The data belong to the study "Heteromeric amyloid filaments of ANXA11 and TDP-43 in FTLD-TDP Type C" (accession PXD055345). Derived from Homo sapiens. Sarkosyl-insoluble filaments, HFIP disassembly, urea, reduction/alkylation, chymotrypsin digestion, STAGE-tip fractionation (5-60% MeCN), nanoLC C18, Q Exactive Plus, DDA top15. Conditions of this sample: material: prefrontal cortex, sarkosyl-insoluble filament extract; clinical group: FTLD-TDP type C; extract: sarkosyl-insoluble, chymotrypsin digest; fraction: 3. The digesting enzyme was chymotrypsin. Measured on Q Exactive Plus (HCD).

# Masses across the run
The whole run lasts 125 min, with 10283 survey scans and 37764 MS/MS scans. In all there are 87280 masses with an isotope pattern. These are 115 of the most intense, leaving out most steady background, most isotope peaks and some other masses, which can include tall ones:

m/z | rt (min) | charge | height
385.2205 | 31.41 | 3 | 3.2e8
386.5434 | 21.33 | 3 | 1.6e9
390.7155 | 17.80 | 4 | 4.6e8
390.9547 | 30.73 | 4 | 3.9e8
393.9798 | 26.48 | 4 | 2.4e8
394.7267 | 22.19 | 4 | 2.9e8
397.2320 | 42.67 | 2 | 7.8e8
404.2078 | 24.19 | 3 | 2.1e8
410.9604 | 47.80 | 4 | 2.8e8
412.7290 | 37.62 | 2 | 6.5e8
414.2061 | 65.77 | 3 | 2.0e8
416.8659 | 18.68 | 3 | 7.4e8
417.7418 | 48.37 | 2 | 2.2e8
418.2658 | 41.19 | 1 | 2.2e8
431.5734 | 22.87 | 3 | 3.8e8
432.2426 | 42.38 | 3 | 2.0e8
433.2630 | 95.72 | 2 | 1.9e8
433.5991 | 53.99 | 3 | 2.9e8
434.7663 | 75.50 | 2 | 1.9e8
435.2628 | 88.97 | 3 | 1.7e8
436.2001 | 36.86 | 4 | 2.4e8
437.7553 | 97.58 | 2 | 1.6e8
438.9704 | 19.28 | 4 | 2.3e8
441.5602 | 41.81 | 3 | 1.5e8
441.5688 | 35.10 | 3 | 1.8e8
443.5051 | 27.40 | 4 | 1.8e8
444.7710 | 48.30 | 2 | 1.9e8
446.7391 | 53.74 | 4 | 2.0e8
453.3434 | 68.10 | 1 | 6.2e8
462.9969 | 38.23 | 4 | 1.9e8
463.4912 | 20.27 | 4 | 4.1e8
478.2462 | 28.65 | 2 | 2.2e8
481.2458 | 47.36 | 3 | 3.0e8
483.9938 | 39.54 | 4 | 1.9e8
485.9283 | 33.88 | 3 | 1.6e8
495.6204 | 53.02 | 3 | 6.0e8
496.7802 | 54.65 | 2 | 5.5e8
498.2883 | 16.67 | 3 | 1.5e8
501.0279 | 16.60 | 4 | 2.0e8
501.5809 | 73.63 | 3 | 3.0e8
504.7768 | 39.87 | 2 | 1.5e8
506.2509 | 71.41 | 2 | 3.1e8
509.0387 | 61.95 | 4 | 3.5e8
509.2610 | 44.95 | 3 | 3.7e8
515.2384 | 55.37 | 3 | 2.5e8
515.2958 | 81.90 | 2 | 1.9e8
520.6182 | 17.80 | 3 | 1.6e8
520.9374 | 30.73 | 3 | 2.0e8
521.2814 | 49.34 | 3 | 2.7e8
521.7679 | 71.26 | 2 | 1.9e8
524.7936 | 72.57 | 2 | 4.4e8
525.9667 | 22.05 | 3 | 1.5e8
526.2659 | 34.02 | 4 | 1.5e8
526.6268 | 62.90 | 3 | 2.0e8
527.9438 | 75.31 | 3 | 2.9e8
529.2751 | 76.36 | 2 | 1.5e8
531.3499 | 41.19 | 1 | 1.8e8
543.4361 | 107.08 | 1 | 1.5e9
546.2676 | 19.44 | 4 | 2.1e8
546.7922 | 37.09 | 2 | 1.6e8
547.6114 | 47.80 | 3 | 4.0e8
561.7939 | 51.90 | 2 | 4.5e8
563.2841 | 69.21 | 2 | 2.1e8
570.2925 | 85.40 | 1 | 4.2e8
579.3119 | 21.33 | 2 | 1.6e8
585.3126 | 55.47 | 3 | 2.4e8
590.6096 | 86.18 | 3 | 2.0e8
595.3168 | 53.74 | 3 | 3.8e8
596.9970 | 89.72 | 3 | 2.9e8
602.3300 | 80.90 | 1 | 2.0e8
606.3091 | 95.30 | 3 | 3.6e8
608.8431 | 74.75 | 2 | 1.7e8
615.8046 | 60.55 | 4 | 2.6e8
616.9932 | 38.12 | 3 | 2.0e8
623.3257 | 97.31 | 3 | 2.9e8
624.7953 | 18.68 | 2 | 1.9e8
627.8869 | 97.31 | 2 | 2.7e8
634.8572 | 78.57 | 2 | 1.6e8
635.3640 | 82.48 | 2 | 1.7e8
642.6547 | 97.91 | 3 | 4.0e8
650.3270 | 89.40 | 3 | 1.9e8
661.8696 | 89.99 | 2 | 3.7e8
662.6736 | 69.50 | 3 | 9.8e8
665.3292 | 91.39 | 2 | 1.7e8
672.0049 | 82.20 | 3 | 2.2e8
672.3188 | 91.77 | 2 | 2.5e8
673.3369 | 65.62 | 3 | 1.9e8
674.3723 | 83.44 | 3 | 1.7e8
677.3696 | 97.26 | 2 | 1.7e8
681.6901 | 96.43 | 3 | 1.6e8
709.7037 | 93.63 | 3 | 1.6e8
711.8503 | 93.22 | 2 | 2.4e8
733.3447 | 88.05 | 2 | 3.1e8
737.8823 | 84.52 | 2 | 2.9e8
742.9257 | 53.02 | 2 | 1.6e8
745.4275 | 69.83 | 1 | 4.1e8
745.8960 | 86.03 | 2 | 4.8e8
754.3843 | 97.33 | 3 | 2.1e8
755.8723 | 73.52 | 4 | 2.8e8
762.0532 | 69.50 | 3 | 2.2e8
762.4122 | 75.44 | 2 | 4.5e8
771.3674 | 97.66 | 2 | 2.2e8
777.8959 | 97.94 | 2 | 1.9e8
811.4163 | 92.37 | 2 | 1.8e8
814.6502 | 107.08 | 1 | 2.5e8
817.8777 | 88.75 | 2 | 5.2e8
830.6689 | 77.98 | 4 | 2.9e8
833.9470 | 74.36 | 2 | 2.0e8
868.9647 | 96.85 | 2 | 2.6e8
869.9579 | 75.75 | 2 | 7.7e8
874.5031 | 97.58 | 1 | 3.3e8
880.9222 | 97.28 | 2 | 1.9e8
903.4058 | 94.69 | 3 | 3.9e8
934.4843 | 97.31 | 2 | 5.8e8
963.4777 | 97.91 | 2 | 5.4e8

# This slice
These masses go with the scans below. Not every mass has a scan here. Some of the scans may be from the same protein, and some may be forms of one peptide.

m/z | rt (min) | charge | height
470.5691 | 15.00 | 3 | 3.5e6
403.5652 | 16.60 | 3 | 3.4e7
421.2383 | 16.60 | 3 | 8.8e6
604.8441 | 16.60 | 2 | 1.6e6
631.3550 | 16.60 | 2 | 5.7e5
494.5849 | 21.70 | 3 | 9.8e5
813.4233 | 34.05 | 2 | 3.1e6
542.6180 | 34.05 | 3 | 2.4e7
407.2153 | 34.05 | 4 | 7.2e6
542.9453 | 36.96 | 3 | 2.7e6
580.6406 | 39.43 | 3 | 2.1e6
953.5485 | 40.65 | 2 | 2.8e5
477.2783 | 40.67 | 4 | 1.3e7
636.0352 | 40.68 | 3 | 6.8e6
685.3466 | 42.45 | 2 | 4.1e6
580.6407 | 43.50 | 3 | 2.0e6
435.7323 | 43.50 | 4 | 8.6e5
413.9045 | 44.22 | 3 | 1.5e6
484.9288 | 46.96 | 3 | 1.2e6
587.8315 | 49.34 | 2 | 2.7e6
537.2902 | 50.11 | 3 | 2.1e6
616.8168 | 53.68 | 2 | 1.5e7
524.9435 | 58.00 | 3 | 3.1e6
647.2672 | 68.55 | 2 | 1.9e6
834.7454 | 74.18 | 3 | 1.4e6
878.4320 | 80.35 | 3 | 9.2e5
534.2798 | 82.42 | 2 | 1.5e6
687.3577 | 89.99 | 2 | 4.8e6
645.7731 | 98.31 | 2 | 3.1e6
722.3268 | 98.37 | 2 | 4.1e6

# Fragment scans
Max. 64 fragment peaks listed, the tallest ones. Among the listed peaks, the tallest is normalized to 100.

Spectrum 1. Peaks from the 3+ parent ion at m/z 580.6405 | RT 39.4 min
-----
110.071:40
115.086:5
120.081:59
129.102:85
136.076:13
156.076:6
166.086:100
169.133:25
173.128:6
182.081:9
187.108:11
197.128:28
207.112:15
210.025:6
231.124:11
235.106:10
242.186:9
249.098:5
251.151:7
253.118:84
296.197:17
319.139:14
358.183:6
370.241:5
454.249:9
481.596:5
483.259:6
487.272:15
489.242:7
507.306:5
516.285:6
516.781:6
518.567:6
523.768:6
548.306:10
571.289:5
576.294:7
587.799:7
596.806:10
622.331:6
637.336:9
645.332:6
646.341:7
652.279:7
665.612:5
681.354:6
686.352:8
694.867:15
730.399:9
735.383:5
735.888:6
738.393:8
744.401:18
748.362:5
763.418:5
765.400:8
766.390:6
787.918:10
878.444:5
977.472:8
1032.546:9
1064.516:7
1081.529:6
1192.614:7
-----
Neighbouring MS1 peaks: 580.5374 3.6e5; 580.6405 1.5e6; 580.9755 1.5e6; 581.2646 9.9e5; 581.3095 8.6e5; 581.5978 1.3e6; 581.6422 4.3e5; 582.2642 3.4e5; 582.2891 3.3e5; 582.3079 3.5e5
Identified fragments: 166.086 [y1 +F], 253.118 [y2 +S], 548.306 [y5 +PVV], 516.285 [y10^2], 242.186 [b2 +LK], 370.241 [b3 +Q], 507.306 [b4 +H], 622.331 [b5 +N(+0.98)], 766.390 [b7 +SG], 977.472 [b9 +PN], 489.242 [b9^2], 1064.516 [b10 +S], 1192.614 [b11 +K], 596.806 [b11^2], 645.332 [b12^2 +P], 694.867 [b13^2 +V], 744.401 [b14^2 +V], 787.918 [b15^2 +S], 235.106 [y2-H2O], 748.362 [b7-H2O], 587.799 [b11-H2O^2], 686.352 [b13-NH3^2], 735.888 [b14-NH3^2], 738.393 [a7], 169.133 [int PV-CO], 187.108 [int VS], 197.128 [int PV], 296.197 [int PVV], 110.071 [Imm-H], 120.081 [Imm-F]
Proposed peptide: LKQHN(+0.98)SGPNSKPVVSF
How sure: 75%
Not ruled out: LKQHNSGPN(+0.98)SKPVVSF, 20%

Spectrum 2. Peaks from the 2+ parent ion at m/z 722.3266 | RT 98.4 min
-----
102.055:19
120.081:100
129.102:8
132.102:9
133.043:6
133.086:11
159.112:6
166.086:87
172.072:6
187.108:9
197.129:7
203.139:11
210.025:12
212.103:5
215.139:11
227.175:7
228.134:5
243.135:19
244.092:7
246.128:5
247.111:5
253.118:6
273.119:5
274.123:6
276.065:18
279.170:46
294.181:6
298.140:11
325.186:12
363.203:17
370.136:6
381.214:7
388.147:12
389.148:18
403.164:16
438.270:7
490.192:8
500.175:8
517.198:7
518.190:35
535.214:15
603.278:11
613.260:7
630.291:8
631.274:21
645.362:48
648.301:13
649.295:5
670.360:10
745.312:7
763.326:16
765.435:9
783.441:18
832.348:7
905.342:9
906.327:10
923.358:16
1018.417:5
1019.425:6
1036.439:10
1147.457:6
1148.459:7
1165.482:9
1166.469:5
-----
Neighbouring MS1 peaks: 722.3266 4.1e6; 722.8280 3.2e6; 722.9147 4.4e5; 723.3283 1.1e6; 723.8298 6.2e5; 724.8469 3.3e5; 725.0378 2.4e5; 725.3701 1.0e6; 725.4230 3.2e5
Identified fragments: 166.086 [y1 +F], 279.170 [y2 +I], 172.072 [b2 +NG], 273.119 [b3 +T], 388.147 [b4 +D], 535.214 [b5 +F], 648.301 [b6 +I], 763.326 [b7 +D], 923.358 [b8 +C(+57.02)], 1036.439 [b9 +L], 1165.482 [b10 +E], 370.136 [b4-H2O], 518.190 [b5-NH3], 630.291 [b6-H2O], 631.274 [b6-NH3], 745.312 [b7-H2O], 905.342 [b8-H2O], 906.327 [b8-NH3], 1148.459 [b10-NH3], 215.139 [int LE-CO], 243.135 [int LE], 246.128 [int C(+57.02)L-CO], 274.123 [int C(+57.02)L], 276.065 [int DC(+57.02)], 389.148 [int IDC(+57.02)], 403.164 [int C(+57.02)LE], 102.055 [Imm-E], 120.081 [Imm-F], 133.043 [Imm-C(cam)]
Proposed peptide: NGTDFIDC(+57.02)LEIF
How sure: 99%

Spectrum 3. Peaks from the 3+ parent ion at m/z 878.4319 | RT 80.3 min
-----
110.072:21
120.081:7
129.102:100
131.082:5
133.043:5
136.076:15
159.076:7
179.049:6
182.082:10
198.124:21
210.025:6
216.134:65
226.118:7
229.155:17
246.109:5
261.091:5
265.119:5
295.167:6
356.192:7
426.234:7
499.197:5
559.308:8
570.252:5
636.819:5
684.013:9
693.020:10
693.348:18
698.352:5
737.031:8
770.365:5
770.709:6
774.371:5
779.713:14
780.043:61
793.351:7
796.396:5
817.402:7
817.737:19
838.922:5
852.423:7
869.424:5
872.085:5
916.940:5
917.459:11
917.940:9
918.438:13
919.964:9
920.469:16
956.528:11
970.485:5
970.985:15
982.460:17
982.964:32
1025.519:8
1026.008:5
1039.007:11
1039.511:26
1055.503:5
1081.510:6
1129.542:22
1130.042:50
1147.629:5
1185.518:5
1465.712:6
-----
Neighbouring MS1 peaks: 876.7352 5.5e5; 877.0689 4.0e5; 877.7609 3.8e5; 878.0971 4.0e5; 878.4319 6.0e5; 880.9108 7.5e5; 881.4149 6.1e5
Identified fragments: 182.082 [y1 +Y], 295.167 [y2 +L], 793.351 [y6], 916.940 [y15^2], 1129.542 [y20^2], 159.076 [b2 +SA], 246.109 [b3 +S], 1025.519 [b11], 919.964 [b18^2], 970.485 [b19^2 +T], 1039.007 [b20^2 +H], 356.192 [b4-H2O], 1465.712 [b15-NH3], 131.082 [a2], 872.085 [precursor-NH3^3], 110.072 [Imm-H], 136.076 [Imm-Y], 920.469 [b18^2 iso1], 970.985 [b19^2 iso1], 1039.511 [b20^2 iso1], 1130.042 [y20^2 iso1]
Proposed peptide: SASKPTGGLPETAREQLDTHMELY picked at isotope +2
How sure: 90%

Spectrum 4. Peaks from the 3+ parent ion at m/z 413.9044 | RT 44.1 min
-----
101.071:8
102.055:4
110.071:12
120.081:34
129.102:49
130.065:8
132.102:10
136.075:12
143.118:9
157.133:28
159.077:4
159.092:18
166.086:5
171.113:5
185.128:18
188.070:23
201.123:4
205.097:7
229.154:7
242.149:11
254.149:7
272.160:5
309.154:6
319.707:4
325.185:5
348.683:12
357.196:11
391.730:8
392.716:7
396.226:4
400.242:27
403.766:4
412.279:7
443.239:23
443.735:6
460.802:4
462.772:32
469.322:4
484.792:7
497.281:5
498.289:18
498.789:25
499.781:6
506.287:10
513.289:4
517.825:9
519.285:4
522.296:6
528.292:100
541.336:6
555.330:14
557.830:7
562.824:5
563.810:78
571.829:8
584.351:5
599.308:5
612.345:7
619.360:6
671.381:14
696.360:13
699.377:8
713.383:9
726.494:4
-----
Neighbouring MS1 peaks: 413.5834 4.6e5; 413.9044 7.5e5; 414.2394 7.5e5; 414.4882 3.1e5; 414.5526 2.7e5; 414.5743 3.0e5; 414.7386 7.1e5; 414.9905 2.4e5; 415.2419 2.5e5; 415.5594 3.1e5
Identified fragments: 519.285 [y4], 713.383 [y6 +PP], 357.196 [y6^2], 392.716 [y7^2 +A], 443.239 [y8^2 +T], 499.781 [y9^2 +L], 528.292 [y10^2 +G], 563.810 [y11^2 +A], 185.128 [b2 +IA], 242.149 [b3 +G], 599.308 [y5-NH3], 696.360 [y6-NH3], 348.683 [y6-NH3^2], 157.133 [a2], 254.149 [int GLT-H2O], 272.160 [int GLT]
Proposed peptide: IAGLTAPPGRRM
How sure: 99%

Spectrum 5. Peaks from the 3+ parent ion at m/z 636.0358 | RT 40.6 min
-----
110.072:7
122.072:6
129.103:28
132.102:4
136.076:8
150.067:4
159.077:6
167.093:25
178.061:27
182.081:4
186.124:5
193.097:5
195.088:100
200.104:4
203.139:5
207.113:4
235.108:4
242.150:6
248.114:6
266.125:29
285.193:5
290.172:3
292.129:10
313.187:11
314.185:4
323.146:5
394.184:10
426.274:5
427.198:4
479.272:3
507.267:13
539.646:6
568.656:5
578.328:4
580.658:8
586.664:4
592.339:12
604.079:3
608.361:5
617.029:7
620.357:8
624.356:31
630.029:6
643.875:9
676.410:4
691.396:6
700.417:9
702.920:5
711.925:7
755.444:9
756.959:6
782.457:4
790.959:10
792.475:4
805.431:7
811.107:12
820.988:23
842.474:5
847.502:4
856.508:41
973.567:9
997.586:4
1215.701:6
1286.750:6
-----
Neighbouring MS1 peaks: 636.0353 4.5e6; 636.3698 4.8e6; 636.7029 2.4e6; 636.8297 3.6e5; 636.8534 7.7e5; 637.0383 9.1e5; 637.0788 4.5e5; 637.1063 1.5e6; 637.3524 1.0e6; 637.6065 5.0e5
Identified fragments: 132.102 [y1 +L], 203.139 [y2 +A], 290.172 [y3 +S], 973.567 [y10], 1215.701 [y13 +GGK], 608.361 [y13^2], 1286.750 [y14 +A], 643.875 [y14^2], 700.417 [y15^2 +I], 756.959 [y16^2 +I], 792.475 [y17^2 +A], 820.988 [y18^2 +G], 856.508 [y19^2 +A], 617.029 [y20^3 +H], 195.088 [b2 +GH], 266.125 [b3 +A], 323.146 [b4 +G], 394.184 [b5 +A], 507.267 [b6 +I], 620.357 [b7 +I], 805.431 [b10 +AGG], 847.502 [y19-H2O^2], 248.114 [b3-H2O], 167.093 [a2], 479.272 [a6], 630.029 [precursor-H2O^3], 159.077 [int SA], 186.124 [int GK], 200.104 [int AGA], 242.150 [int GAI], 313.187 [int AGAI], 314.185 [int AGGK], 110.072 [Imm-H]
Proposed peptide: GHAGAIIAGGKGGAKEKISAL
How sure: 99%

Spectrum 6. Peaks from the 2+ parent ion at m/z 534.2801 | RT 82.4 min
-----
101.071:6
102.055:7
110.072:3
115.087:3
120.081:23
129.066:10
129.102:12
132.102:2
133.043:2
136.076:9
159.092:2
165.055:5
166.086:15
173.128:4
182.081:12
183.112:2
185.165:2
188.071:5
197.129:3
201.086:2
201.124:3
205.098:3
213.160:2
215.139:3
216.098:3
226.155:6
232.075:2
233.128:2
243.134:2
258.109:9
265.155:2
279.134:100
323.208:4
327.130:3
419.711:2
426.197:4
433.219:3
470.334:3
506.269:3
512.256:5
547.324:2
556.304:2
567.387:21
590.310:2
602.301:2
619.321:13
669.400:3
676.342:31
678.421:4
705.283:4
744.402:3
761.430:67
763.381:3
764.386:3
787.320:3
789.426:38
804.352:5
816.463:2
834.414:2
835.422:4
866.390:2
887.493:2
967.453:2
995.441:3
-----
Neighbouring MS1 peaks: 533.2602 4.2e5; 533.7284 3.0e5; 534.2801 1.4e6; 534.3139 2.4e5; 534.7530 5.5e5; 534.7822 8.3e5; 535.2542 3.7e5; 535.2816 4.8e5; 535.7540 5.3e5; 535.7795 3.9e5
Identified fragments: 182.081 [y1 +Y], 279.134 [y2 +P], 764.386 [y7], 619.321 [b5], 676.342 [b6 +G], 789.426 [b7 +I], 761.430 [a7], 173.128 [int TV-CO], 183.112 [int TV-H2O], 201.124 [int TV], 120.081 [Imm-F], 136.076 [Imm-Y]
Proposed peptide: RFTVDGIPY
How sure: 98%

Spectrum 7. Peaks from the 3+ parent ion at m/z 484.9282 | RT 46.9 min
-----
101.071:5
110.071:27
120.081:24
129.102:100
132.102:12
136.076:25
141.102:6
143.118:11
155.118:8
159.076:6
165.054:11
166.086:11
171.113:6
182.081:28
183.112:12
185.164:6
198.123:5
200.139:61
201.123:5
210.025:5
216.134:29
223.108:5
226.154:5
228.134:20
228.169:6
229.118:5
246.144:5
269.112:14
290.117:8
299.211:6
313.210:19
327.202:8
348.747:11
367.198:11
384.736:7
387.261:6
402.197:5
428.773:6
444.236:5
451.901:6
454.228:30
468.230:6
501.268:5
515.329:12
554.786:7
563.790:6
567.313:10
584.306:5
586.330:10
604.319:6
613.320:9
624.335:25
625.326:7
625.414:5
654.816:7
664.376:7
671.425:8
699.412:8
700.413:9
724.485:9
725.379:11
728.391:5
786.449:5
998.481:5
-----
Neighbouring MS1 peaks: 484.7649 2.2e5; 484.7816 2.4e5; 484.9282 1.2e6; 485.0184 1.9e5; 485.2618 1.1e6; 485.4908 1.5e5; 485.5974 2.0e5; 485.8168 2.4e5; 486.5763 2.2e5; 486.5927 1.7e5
Identified fragments: 182.081 [y1 +Y], 367.198 [y3 +KG], 454.228 [y4 +S], 567.313 [y5 +L], 624.335 [y6 +G], 725.379 [y7 +T], 998.481 [y10 +DSA], 563.790 [y11^2 +K], 613.320 [y12^2 +V], 228.134 [b2 +NL], 327.202 [b3 +V], 728.391 [b7], 554.786 [y11-H2O^2], 604.319 [y12-H2O^2], 200.139 [a2], 299.211 [a3], 402.197 [int KDSA], 136.076 [Imm-Y]
Proposed peptide: NLVKDSATGLSKGY
How sure: 99%

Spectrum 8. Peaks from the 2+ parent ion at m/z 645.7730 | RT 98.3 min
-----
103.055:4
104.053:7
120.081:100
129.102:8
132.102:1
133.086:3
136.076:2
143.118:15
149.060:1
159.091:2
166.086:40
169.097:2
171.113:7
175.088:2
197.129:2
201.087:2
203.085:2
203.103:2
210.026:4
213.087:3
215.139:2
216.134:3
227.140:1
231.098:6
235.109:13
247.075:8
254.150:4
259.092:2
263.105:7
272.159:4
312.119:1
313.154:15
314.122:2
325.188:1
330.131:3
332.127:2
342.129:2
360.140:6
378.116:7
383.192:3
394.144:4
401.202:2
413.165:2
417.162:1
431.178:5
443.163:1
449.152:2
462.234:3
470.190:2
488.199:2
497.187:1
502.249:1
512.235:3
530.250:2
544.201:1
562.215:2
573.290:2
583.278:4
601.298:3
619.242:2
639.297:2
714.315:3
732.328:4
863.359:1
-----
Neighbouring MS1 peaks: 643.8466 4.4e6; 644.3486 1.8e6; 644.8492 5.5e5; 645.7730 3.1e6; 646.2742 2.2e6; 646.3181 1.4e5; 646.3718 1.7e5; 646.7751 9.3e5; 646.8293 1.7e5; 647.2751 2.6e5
Identified fragments: 166.086 [y1 +F], 313.154 [y2 +F], 171.113 [b2 +GI], 272.159 [b3 +T], 401.202 [b4 +E], 530.250 [b5 +E], 732.328 [b7 +AM], 863.359 [b8 +M], 254.150 [b3-H2O], 383.192 [b4-H2O], 512.235 [b5-H2O], 583.278 [b6-H2O], 714.315 [b7-H2O], 143.118 [a2], 502.249 [a5], 175.088 [int AM-CO], 197.129 [int IT-H2O], 201.087 [int EA], 203.085 [int AM], 203.103 [int TE-CO], 213.087 [int TE-H2O], 215.139 [int IT], 231.098 [int TE], 235.109 [int DF-CO], 247.075 [int MD], 259.092 [int EE], 263.105 [int DF], 312.119 [int EEA-H2O], 330.131 [int EEA], 332.127 [int EAM], 342.129 [int TEE-H2O], 360.140 [int TEE], 378.116 [int MMD], 394.144 [int MDF], 431.178 [int TEEA], 449.152 [int AMMD], 104.053 [Imm-M], 120.081 [Imm-F]
Proposed peptide: GITEEAMMDFF
How sure: 99%

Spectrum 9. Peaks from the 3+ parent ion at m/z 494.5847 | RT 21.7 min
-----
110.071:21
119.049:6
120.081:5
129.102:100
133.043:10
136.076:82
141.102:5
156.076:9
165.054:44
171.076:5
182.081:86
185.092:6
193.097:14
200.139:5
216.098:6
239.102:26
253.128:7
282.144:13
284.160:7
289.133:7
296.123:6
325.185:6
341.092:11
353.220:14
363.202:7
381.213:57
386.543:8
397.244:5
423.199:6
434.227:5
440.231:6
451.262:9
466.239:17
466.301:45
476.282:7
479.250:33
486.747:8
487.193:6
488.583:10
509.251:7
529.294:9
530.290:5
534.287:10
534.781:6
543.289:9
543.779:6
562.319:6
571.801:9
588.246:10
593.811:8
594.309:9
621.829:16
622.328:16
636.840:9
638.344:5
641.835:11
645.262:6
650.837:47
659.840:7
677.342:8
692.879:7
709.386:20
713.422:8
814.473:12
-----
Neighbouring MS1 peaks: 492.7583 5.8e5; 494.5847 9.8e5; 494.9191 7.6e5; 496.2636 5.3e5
Identified fragments: 182.081 [y1 +Y], 239.102 [y2 +G], 296.123 [y3 +G], 638.344 [y6 +KIT], 709.386 [y7 +A], 562.319 [y11^2], 487.193 [b4], 588.246 [b5 +T], 645.262 [b6 +G], 486.747 [b9^2 +KAK], 543.289 [b10^2 +I], 593.811 [b11^2 +T], 622.328 [b12^2 +G], 650.837 [b13^2 +G], 677.342 [y13-NH3^2], 341.092 [b3-H2O], 534.287 [b10-H2O^2], 534.781 [b10-NH3^2], 641.835 [b13-H2O^2], 171.076 [a2], 488.583 [precursor-H2O^3], 200.139 [int KA], 216.098 [int TGG], 289.133 [int C(+57.02)K], 133.043 [Imm-C(cam)], 136.076 [Imm-Y], 594.309 [b11^2 iso1]
Proposed peptide: (-17.03)-QSC(+57.02)KTGKAKITGGY
How sure: 99%

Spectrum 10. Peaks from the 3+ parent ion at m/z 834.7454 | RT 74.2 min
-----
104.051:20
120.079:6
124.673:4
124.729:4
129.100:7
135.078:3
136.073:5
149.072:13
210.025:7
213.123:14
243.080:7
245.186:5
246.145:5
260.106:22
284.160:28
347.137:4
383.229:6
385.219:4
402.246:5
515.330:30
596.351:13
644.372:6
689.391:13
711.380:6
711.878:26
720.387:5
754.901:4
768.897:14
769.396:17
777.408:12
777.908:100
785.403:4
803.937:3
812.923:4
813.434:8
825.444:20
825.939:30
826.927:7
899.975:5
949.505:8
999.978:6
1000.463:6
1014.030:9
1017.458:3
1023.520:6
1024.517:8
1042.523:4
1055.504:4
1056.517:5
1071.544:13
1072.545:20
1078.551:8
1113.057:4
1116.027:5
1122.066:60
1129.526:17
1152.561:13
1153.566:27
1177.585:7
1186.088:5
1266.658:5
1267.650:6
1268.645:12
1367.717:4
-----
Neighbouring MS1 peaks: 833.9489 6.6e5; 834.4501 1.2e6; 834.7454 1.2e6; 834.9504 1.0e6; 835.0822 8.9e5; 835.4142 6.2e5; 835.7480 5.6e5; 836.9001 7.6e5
Identified fragments: 245.186 [y2 +LL], 899.975 [y18^2], 949.505 [y19^2 +V], 1014.030 [y20^2 +E], 1078.551 [y21^2 +E], 1122.066 [y22^2 +S], 260.106 [b2 +MQ], 347.137 [b3 +S], 1129.526 [b22^2], 1113.057 [y22-H2O^2], 1177.585 [y23-NH3^2], 243.080 [b2-NH3], 104.051 [Imm-M]
Proposed peptide: MQSEEVEDSGGARRSVIGSGPQLL
How sure: 90%

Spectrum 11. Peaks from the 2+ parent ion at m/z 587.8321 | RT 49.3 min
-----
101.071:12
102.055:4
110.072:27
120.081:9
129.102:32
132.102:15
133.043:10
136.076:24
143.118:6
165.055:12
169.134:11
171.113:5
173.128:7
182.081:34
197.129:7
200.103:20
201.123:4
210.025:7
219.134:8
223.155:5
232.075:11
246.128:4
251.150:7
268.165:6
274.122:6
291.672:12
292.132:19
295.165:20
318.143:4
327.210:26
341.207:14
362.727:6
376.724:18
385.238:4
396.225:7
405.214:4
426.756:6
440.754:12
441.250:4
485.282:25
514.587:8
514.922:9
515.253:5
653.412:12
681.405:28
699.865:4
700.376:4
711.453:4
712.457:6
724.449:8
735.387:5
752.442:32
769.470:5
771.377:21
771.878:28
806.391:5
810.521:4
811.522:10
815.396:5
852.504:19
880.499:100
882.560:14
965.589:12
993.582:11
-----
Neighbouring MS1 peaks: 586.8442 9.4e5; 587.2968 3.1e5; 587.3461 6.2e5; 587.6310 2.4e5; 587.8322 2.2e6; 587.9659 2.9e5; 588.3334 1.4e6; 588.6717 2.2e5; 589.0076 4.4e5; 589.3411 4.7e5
Identified fragments: 182.081 [y1 +Y], 295.165 [y2 +I], 485.282 [b4], 291.672 [b5^2 +P], 681.405 [b6 +V], 341.207 [b6^2], 752.442 [b7 +A], 376.724 [b7^2], 880.499 [b8 +Q], 440.754 [b8^2], 993.582 [b9 +I], 405.214 [y3-H2O], 653.412 [a6], 724.449 [a7], 852.504 [a8], 965.589 [a9], 268.165 [int PVA], 396.225 [int QPVA], 101.071 [Imm-Q], 136.076 [Imm-Y]
Proposed peptide: IRSQPVAQIY
How sure: 99%

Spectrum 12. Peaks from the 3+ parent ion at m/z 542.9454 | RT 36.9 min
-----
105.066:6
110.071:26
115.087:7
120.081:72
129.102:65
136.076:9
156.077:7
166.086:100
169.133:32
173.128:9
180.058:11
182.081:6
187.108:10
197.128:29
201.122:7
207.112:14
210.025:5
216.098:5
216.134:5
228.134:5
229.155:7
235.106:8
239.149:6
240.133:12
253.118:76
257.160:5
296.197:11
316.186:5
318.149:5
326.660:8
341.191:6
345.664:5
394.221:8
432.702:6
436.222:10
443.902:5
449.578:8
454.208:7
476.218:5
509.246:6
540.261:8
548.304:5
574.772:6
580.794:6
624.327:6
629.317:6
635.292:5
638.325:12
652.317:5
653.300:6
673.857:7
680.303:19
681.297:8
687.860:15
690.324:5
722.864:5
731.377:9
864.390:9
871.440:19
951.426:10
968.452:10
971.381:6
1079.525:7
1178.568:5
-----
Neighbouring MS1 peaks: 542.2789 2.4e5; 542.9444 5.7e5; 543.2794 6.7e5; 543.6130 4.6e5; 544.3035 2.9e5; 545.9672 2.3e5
Identified fragments: 166.086 [y1 +F], 253.118 [y2 +S], 548.304 [y5 +PVV], 257.160 [b2 +KQ], 394.221 [b3 +H], 509.246 [b4 +N(+0.98)], 653.300 [b6 +SG], 864.390 [b8 +PN], 432.702 [b8^2], 951.426 [b9 +S], 476.218 [b9^2], 1079.525 [b10 +K], 540.261 [b10^2], 638.325 [b12^2 +PV], 687.860 [b13^2 +V], 731.377 [b14^2 +S], 235.106 [y2-H2O], 239.149 [b2-H2O], 240.133 [b2-NH3], 120.081 [b2-H2O^2], 635.292 [b6-H2O], 318.149 [b6-H2O^2], 629.317 [b12-H2O^2], 722.864 [b14-NH3^2], 169.133 [int PV-CO], 187.108 [int VS], 197.128 [int PV], 216.134 [int SK], 296.197 [int PVV], 110.071 [Imm-H]
Proposed peptide: KQHN(+0.98)SGPNSKPVVSF
How sure: 80%
Not ruled out: KQHNSGPN(+0.98)SKPVVSF, 15%

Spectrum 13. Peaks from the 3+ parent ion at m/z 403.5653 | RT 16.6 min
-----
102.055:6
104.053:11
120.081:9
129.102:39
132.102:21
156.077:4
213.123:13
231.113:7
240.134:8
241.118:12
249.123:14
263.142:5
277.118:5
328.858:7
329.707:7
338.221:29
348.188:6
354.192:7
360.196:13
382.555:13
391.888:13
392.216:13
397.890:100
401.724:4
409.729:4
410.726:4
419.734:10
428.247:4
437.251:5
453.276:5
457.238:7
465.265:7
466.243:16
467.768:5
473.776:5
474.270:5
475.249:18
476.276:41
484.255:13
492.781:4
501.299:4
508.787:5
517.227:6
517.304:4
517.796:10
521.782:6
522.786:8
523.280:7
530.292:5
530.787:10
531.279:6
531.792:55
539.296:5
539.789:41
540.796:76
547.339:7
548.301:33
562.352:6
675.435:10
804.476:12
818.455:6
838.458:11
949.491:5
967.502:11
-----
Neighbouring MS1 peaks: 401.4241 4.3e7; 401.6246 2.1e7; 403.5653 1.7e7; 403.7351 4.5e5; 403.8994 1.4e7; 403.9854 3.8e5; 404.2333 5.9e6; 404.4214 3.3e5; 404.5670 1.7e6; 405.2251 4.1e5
Identified fragments: 132.102 [y1 +L], 263.142 [y2 +M], 547.339 [y4 +RK], 675.435 [y5 +K], 338.221 [y5^2], 804.476 [y6 +E], 476.276 [y7^2 +F], 540.796 [y8^2 +E], 818.455 [b6], 409.729 [b6^2], 473.776 [b7^2 +K], 539.296 [b8^2 +M], 329.707 [y5-NH3^2], 531.792 [y8-H2O^2], 240.134 [b2-H2O], 241.118 [b2-NH3], 517.227 [b4-NH3], 465.265 [b7-NH3^2], 530.292 [b8-H2O^2], 530.787 [b8-NH3^2], 397.890 [precursor-NH3^3], 249.123 [int EF-CO], 277.118 [int EF], 102.055 [Imm-E], 104.053 [Imm-M], 120.081 [Imm-F]
Proposed peptide: KEFEKRKML
How sure: 99%

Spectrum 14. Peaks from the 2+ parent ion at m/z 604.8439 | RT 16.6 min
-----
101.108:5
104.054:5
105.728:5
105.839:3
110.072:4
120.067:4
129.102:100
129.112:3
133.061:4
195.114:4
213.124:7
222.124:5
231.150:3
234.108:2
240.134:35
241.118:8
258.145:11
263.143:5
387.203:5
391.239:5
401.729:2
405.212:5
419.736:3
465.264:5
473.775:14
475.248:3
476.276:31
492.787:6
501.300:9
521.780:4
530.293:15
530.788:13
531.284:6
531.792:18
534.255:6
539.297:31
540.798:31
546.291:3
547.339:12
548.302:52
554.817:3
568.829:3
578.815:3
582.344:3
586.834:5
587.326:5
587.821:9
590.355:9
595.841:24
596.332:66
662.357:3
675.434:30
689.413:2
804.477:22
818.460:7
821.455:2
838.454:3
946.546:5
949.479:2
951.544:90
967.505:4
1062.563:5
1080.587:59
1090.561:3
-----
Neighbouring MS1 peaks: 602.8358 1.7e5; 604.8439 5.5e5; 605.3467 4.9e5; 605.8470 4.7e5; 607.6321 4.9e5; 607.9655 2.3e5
The same neutral mass as scan 13, at another charge and at about the same time. Recurring here: that scan's b7^2, b8^2, y2, y4, y5, y6, y7^2 and y8^2.
Identified fragments: 263.143 [y2 +ML], 391.239 [y3 +K], 547.339 [y4 +R], 675.434 [y5 +K], 804.477 [y6 +E], 951.544 [y7 +F], 476.276 [y7^2], 1080.587 [y8 +E], 540.798 [y8^2], 258.145 [b2 +KE], 405.212 [b3 +F], 534.255 [b4 +E], 662.357 [b5 +K], 818.460 [b6 +R], 946.546 [b7 +K], 473.775 [b7^2], 539.297 [b8^2 +M], 531.792 [y8-H2O^2], 240.134 [b2-H2O], 241.118 [b2-NH3], 387.203 [b3-H2O], 465.264 [b7-NH3^2], 530.293 [b8-H2O^2], 530.788 [b8-NH3^2], 101.108 [a1], 595.841 [precursor-H2O^2], 596.332 [precursor-NH3^2], 104.054 [Imm-M], 129.112 [Imm-R]
Proposed peptide: KEFEKRKML
How sure: 99%

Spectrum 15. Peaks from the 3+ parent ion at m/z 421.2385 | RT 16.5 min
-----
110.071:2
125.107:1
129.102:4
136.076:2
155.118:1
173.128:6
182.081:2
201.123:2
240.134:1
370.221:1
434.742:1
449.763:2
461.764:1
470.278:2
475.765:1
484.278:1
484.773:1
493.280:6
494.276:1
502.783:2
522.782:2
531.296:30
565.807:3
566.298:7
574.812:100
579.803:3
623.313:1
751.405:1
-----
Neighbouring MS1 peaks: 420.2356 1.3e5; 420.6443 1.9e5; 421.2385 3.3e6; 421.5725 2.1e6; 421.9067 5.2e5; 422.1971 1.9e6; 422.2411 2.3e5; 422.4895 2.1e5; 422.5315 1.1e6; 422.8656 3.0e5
Identified fragments: 182.081 [y1 +Y], 566.298 [y4 +REV], 623.313 [y5 +G], 751.405 [y6 +K], 502.783 [y8^2 +PR], 531.296 [y9^2 +G], 574.812 [y10^2 +S], 201.123 [b2 +LS], 522.782 [y9-NH3^2], 565.807 [y10-H2O^2], 240.134 [b3-H2O], 494.276 [b5-NH3], 173.128 [a2], 136.076 [Imm-Y]
Proposed peptide: LSGPRKGREVY
How sure: 99%

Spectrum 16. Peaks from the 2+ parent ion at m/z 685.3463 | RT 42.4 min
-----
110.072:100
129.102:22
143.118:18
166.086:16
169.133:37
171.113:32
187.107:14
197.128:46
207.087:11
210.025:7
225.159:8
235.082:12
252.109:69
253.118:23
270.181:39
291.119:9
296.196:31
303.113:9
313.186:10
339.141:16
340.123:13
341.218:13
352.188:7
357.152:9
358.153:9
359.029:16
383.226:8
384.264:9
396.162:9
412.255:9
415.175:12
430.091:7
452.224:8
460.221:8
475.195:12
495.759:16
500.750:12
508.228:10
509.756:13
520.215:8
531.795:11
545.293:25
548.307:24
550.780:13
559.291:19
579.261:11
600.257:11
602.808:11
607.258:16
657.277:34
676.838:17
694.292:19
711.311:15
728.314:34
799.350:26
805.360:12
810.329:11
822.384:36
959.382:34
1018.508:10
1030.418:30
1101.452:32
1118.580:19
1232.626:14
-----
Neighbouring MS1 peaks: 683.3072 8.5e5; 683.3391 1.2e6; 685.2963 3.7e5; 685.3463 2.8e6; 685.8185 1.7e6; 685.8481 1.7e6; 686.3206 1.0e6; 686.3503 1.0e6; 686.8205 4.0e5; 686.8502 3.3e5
Identified fragments: 166.086 [y1 +F], 253.118 [y2 +S], 352.188 [y3 +V], 548.307 [y5 +PV], 1118.580 [y11], 1232.626 [y12 +N], 252.109 [b2 +HN], 339.141 [b3 +S], 396.162 [b4 +G], 607.258 [b6 +PN], 694.292 [b7 +S], 822.384 [b8 +K], 460.221 [b9^2 +P], 1018.508 [b10 +V], 509.756 [b10^2], 559.291 [b11^2 +V], 602.808 [b12^2 +S], 235.082 [b2-NH3], 805.360 [b8-NH3], 500.750 [b10-H2O^2], 550.780 [b11-NH3^2], 579.261 [a6], 676.838 [precursor-NH3^2], 169.133 [int PV-CO], 187.107 [int VS], 197.128 [int PV], 296.196 [int PVV], 313.186 [int SKP], 383.226 [int PVVS], 412.255 [int SKPV], 110.072 [Imm-H]
Proposed peptide: HNSGPNSKPVVSF
How sure: 99%

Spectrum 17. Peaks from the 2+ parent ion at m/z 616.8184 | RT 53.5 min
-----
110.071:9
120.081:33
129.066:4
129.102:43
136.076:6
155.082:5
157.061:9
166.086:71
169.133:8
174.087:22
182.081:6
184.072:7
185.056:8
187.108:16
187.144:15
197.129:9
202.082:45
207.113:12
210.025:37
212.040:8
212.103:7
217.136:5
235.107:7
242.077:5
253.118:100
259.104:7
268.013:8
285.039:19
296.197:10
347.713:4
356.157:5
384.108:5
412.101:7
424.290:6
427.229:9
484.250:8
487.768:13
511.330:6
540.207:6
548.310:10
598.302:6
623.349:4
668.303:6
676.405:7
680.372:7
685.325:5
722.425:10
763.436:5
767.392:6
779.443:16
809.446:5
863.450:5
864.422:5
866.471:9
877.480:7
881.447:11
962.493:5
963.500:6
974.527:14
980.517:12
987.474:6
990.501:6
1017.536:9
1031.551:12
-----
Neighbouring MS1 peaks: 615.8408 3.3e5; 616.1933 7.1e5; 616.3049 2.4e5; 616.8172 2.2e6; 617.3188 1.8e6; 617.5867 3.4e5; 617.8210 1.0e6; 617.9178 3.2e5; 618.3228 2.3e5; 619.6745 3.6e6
Relative to scan 16, the neutral mass is about 137.06 Da lighter. Recurring here: that scan's y1, y2 and y5. Moved by the same mass: that scan's b3 to 202.082 (b2 here), b4 to 259.104 (b3 here), b8 to 685.325 (b7 here), b10 to 881.447 (b9 here).
Identified fragments: 166.086 [y1 +F], 253.118 [y2 +S], 548.310 [y5 +PVV], 676.405 [y6 +K], 763.436 [y7 +S], 877.480 [y8 +N], 974.527 [y9 +P], 487.768 [y9^2], 1031.551 [y10 +G], 202.082 [b2 +NS], 259.104 [b3 +G], 356.157 [b4 +P], 685.325 [b7 +NSK], 881.447 [b9 +PV], 980.517 [b10 +V], 235.107 [y2-H2O], 184.072 [b2-H2O], 185.056 [b2-NH3], 242.077 [b3-NH3], 540.207 [b6-NH3], 668.303 [b7-NH3], 864.422 [b9-NH3], 174.087 [a2], 155.082 [int GP], 169.133 [int PV-CO], 187.108 [int VS], 197.129 [int PV], 212.103 [int PN], 296.197 [int PVV], 424.290 [int KPVV], 427.229 [int PNSK], 623.349 [int PNSKPV], 120.081 [Imm-F]
Proposed peptide: NSGPNSKPVVSF
How sure: 99%

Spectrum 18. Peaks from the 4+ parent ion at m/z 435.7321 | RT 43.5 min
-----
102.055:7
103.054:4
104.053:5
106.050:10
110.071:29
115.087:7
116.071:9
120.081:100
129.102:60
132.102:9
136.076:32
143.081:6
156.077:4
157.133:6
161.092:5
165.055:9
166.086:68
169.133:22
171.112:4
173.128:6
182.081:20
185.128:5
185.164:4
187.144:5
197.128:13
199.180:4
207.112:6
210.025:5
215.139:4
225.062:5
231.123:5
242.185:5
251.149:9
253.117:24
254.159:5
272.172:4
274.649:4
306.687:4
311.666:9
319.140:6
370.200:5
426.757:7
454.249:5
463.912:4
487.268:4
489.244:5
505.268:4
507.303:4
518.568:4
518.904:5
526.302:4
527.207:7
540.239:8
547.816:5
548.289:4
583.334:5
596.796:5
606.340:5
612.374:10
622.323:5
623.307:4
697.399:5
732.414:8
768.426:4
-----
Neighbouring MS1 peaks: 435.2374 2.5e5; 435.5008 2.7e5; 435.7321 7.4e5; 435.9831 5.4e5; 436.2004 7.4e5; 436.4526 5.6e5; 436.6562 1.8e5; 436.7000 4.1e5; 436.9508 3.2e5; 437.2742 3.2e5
Compared with scan 16, this peptide measures about 370.22 Da heavier. Recurring here: that scan's y1 and y2. Moved by the same mass: that scan's b2 to 622.323 (b5 here).
Identified fragments: 166.086 [y1 +F], 253.117 [y2 +S], 242.185 [b2 +LK], 507.303 [b4 +QH], 254.159 [b4^2], 622.323 [b5 +N(+0.98)], 311.666 [b5^2], 489.244 [b9^2], 596.796 [b11^2 +SK], 110.071 [Imm-H], 120.081 [Imm-F]
Proposed peptide: LKQHN(+0.98)SGPNSKPVVSF
How sure: 80%
Not ruled out: LKQHNSGPN(+0.98)SKPVVSF, 10%

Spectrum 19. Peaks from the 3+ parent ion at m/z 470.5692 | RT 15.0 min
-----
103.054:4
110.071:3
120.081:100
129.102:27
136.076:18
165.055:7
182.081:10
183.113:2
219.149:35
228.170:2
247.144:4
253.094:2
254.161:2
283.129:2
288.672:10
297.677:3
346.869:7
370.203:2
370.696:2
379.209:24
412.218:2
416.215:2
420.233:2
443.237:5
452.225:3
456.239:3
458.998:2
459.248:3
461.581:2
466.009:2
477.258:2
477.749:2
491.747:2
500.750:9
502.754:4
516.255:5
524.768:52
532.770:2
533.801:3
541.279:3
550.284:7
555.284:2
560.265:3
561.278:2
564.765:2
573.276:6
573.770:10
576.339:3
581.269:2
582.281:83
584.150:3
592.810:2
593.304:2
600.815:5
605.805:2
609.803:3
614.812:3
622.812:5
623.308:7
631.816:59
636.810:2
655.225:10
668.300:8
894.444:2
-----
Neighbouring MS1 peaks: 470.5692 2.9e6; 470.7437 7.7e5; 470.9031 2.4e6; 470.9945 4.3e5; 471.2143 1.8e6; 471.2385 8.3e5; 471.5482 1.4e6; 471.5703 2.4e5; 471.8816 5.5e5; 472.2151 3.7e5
Identified fragments: 182.081 [y1 +Y], 283.129 [y2 +T], 456.239 [y7^2], 524.768 [y8^2 +H], 582.281 [y9^2 +D], 631.816 [y10^2 +V], 247.144 [b2 +FV], 614.812 [b10^2], 894.444 [y7-NH3], 516.255 [y8-NH3^2], 573.276 [y9-H2O^2], 573.770 [y9-NH3^2], 622.812 [y10-H2O^2], 555.284 [b9-H2O^2], 605.805 [b10-H2O^2], 219.149 [a2], 253.094 [int DH], 110.071 [Imm-H], 120.081 [Imm-F], 136.076 [Imm-Y], 623.308 [y10-H2O^2 iso1]
Proposed peptide: FVDHNRRTTTY
How sure: 95%

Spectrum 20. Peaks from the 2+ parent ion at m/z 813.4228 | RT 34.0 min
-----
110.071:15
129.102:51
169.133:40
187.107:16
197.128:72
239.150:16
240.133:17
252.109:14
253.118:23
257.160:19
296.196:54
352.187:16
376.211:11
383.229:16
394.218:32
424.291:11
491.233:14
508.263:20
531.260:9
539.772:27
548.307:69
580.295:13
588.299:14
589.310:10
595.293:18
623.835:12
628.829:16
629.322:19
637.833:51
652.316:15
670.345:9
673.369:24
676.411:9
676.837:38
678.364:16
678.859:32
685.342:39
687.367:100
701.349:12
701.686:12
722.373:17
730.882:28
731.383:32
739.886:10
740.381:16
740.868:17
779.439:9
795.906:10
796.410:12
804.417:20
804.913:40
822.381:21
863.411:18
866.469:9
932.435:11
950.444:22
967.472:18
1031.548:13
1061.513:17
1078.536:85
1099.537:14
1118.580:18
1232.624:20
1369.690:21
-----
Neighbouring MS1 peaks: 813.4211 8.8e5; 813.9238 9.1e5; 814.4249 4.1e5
Relative to scan 16, this peptide measures about 256.15 Da heavier. Recurring here: scan 16's y2, y3, y5, y11 and y12. Moved by the same mass: scan 16's b2 to 508.263 (b4 here), b3 to 595.293 (b5 here), b4 to 652.316 (b6 here), b6 to 863.411 (b8 here), b7 to 950.444 (b9 here).
Identified fragments: 253.118 [y2 +SF], 352.187 [y3 +V], 548.307 [y5 +PV], 1031.548 [y10], 1118.580 [y11 +S], 1232.624 [y12 +N], 1369.690 [y13 +H], 685.342 [y13^2], 257.160 [b2 +KQ], 394.218 [b3 +H], 508.263 [b4 +N], 595.293 [b5 +S], 652.316 [b6 +G], 863.411 [b8 +PN], 950.444 [b9 +S], 1078.536 [b10 +K], 539.772 [b10^2], 588.299 [b11^2 +P], 637.833 [b12^2 +V], 687.367 [b13^2 +V], 730.882 [b14^2 +S], 676.837 [y13-NH3^2], 740.868 [y14-NH3^2], 239.150 [b2-H2O], 240.133 [b2-NH3], 376.211 [b3-H2O], 491.233 [b4-NH3], 932.435 [b9-H2O], 1061.513 [b10-NH3], 531.260 [b10-NH3^2], 628.829 [b12-H2O^2], 629.322 [b12-NH3^2], 678.364 [b13-H2O^2], 678.859 [b13-NH3^2], 722.373 [b14-NH3^2], 804.417 [precursor-H2O^2], 804.913 [precursor-NH3^2], 169.133 [int PV-CO], 187.107 [int VS], 197.128 [int PV], 252.109 [int HN], 296.196 [int PVV], 383.229 [int PVVS], 424.291 [int KPVV], 110.071 [Imm-H], 731.383 [b14^2 iso1]
Proposed peptide: KQHNSGPNSKPVVSF
How sure: 99%

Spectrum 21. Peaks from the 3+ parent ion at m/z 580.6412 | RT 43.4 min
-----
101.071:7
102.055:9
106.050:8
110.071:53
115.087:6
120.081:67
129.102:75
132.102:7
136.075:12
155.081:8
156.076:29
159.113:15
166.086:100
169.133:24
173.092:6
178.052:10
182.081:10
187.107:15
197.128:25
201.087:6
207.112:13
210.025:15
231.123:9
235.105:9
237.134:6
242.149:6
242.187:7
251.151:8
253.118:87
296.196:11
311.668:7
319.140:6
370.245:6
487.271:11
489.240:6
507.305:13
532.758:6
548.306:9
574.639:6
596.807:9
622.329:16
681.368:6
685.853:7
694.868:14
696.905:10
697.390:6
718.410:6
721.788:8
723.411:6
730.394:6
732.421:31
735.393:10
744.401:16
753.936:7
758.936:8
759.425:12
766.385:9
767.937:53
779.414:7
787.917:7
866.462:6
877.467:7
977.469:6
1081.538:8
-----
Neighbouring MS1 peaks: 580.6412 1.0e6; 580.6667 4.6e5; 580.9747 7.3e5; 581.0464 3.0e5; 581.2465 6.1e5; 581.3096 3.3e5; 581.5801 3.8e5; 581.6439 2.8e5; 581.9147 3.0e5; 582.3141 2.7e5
Relative to scan 20, the neutral mass is about 114.07 Da heavier. Recurring here: that scan's y2 and y5. Moved by the same mass, divided by the ion's charge: scan 20's b4 to 622.329 (b5 here), b6 to 766.385 (b7 here), b8 to 977.469 (b9 here), b10^2 to 596.807 (b11^2 here), b12^2 to 694.868 (b13^2 here).
Identified fragments: 166.086 [y1 +F], 253.118 [y2 +S], 548.306 [y5 +PVV], 877.467 [y8 +NSK], 242.187 [b2 +LK], 370.245 [b3 +Q], 507.305 [b4 +H], 622.329 [b5 +N(+0.98)], 311.668 [b5^2], 766.385 [b7 +SG], 977.469 [b9 +PN], 489.240 [b9^2], 532.758 [b10^2 +S], 596.807 [b11^2 +K], 694.868 [b13^2 +PV], 744.401 [b14^2 +V], 787.917 [b15^2 +S], 235.105 [y2-H2O], 735.393 [b14-H2O^2], 574.639 [precursor-H2O^3], 155.081 [int GP], 159.113 [int VS-CO], 169.133 [int PV-CO], 187.107 [int VS], 197.128 [int PV], 296.196 [int PVV], 101.071 [Imm-Q], 110.071 [Imm-H], 120.081 [Imm-F]
Proposed peptide: LKQHN(+0.98)SGPNSKPVVSF
How sure: 98%

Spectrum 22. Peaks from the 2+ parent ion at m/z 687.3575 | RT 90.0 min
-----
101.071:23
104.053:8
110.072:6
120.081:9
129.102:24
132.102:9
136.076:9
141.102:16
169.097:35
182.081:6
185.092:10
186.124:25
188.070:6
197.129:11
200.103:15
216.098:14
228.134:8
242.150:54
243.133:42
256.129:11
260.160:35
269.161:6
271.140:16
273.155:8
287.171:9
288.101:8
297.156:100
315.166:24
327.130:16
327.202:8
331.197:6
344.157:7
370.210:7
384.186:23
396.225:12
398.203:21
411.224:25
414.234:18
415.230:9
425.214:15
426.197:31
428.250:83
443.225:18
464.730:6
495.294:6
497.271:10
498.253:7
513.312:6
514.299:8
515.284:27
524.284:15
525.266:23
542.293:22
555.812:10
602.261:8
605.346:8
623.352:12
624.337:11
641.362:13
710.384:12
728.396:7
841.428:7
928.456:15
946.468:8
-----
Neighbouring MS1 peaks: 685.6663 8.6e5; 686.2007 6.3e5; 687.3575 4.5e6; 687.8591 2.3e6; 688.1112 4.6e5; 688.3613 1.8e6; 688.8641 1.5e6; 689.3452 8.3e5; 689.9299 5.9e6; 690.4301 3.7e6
Identified fragments: 132.102 [y1 +L], 260.160 [y2 +Q], 331.197 [y3 +A], 428.250 [y4 +P], 515.284 [y5 +S], 216.098 [b2 +QS], 344.157 [b4 +AG], 443.225 [b5 +V], 542.293 [b6 +V], 641.362 [b7 +V], 728.396 [b8 +S], 946.468 [b10 +MS], 242.150 [y2-H2O], 243.133 [y2-NH3], 411.224 [y4-NH3], 497.271 [y5-H2O], 498.253 [y5-NH3], 327.130 [b4-NH3], 425.214 [b5-H2O], 426.197 [b5-NH3], 524.284 [b6-H2O], 525.266 [b6-NH3], 623.352 [b7-H2O], 624.337 [b7-NH3], 710.384 [b8-H2O], 841.428 [b9-H2O], 928.456 [b10-H2O], 101.071 [a1], 415.230 [a5], 514.299 [a6], 141.102 [int PA-CO], 169.097 [int PA], 185.092 [int SP], 200.103 [int AQ], 228.134 [int AGV], 256.129 [int SPA], 297.156 [int PAQ], 315.166 [int SAGV], 327.202 [int AGVV], 384.186 [int SPAQ], 104.053 [Imm-M]
Proposed peptide: QSAGVVVSMSPAQL
How sure: 99%

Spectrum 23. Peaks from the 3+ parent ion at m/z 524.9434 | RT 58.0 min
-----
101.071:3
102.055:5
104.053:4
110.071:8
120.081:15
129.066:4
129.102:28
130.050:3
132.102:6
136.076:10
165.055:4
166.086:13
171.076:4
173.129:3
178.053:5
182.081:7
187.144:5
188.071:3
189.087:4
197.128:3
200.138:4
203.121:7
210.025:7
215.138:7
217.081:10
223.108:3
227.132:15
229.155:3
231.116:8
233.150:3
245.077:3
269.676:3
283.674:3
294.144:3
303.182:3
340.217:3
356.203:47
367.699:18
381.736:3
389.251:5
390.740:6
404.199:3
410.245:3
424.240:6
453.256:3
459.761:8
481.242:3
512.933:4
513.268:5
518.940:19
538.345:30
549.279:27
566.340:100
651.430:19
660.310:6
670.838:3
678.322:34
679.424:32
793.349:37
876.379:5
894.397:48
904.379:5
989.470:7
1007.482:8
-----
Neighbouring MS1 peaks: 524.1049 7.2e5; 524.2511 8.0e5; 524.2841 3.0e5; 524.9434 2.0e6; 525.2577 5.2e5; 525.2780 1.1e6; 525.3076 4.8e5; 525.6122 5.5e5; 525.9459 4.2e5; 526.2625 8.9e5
Identified fragments: 132.102 [y1 +L], 233.150 [y2 +T], 389.251 [y3 +R], 549.279 [y4 +C(+57.02)], 678.322 [y5 +E], 793.349 [y6 +D], 894.397 [y7 +T], 1007.482 [y8 +L], 356.203 [b4], 453.256 [b5 +P], 227.132 [b5^2], 566.340 [b6 +L], 283.674 [b6^2], 679.424 [b7 +L], 340.217 [b7^2], 390.740 [b8^2 +T], 670.838 [b12^2], 215.138 [y2-H2O], 660.310 [y5-H2O], 876.379 [y7-H2O], 989.470 [y8-H2O], 381.736 [b8-H2O^2], 538.345 [a6], 651.430 [a7], 518.940 [precursor-H2O^3], 101.071 [int AG-CO], 129.066 [int AG], 189.087 [int TD-CO], 217.081 [int TD], 245.077 [int DE], 102.055 [Imm-E]
Proposed peptide: RAAGPLLTDEC(+57.02)RTL
How sure: 99%

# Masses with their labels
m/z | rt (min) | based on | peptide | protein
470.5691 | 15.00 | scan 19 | FVDHNRRTTTY | ITCH
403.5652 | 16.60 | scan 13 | KEFEKRKML | SUCLG1
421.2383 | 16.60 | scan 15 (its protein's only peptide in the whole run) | LSGPRKGREVY | RPL18 (rests on one peptide)
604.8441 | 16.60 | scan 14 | KEFEKRKML | SUCLG1
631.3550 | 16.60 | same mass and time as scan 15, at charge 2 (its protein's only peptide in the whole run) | LSGPRKGREVY | RPL18 (rests on one peptide)
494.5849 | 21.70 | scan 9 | (-17.03)-QSC(+57.02)KTGKAKITGGY | MACROD1
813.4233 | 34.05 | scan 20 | KQHNSGPNSKPVVSF | SUCLG1
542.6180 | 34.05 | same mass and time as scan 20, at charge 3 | KQHNSGPNSKPVVSF | SUCLG1
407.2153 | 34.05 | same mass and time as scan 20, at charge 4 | KQHNSGPNSKPVVSF | SUCLG1
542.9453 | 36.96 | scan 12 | KQHN(+0.98)SGPNSKPVVSF (site uncertain) | SUCLG1
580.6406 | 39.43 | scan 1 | LKQHN(+0.98)SGPNSKPVVSF (site uncertain) | SUCLG1
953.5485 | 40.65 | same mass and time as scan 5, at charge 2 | GHAGAIIAGGKGGAKEKISAL | SUCLG1
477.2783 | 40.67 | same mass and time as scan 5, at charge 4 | GHAGAIIAGGKGGAKEKISAL | SUCLG1
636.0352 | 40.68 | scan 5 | GHAGAIIAGGKGGAKEKISAL | SUCLG1
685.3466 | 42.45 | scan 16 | HNSGPNSKPVVSF | SUCLG1
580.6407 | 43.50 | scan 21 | LKQHN(+0.98)SGPNSKPVVSF | SUCLG1
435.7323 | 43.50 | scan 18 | LKQHN(+0.98)SGPNSKPVVSF (site uncertain) | SUCLG1
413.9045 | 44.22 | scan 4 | IAGLTAPPGRRM | SUCLG1
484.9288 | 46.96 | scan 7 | NLVKDSATGLSKGY | U2AF2
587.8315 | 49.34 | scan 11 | IRSQPVAQIY | ACSL6
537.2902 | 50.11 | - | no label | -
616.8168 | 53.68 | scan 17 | NSGPNSKPVVSF | SUCLG1
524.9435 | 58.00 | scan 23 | RAAGPLLTDEC(+57.02)RTL | MACROD1
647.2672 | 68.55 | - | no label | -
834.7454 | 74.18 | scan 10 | MQSEEVEDSGGARRSVIGSGPQLL | ACSL6
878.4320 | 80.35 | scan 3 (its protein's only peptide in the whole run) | SASKPTGGLPETAREQLDTHMELY picked at isotope +2 | MACF1 (rests on one peptide)
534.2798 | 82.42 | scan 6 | RFTVDGIPY | ITCH
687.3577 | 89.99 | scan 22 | QSAGVVVSMSPAQL | SUCLG1
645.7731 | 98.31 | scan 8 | GITEEAMMDFF | U2AF2
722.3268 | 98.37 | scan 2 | NGTDFIDC(+57.02)LEIF | SUCLG1

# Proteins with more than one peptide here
- Scans 1, 2, 4, 5, 12, 13, 14, 16, 17, 18, 20, 21 and 22: 9 peptides of Succinate--CoA ligase [ADP/GDP-forming] subunit alpha, mitochondrial (SUCLG1, P53597). These scans cover residues 232-243, 270-332 and 338-346 of its 346 residues.
- Scans 6 and 19: 2 peptides of E3 ubiquitin-protein ligase Itchy homolog (ITCH, Q96J02). These scans cover residues 487-506 of its 903 residues.
- Scans 7 and 8: 2 peptides of Splicing factor U2AF 65 kDa subunit (U2AF2, P26368). These scans cover residues 159-169 and 289-302 of its 475 residues.
- Scans 9 and 23: 2 peptides of ADP-ribose glycohydrolase MACROD1 (MACROD1, Q9BQ69). These scans cover residues 189-216 of its 325 residues.
- Scans 10 and 11: 2 peptides of Long-chain-fatty-acid--CoA ligase 6 (ACSL6, Q9UKU0). These scans cover residues 59-82 and 578-587 of its 697 residues.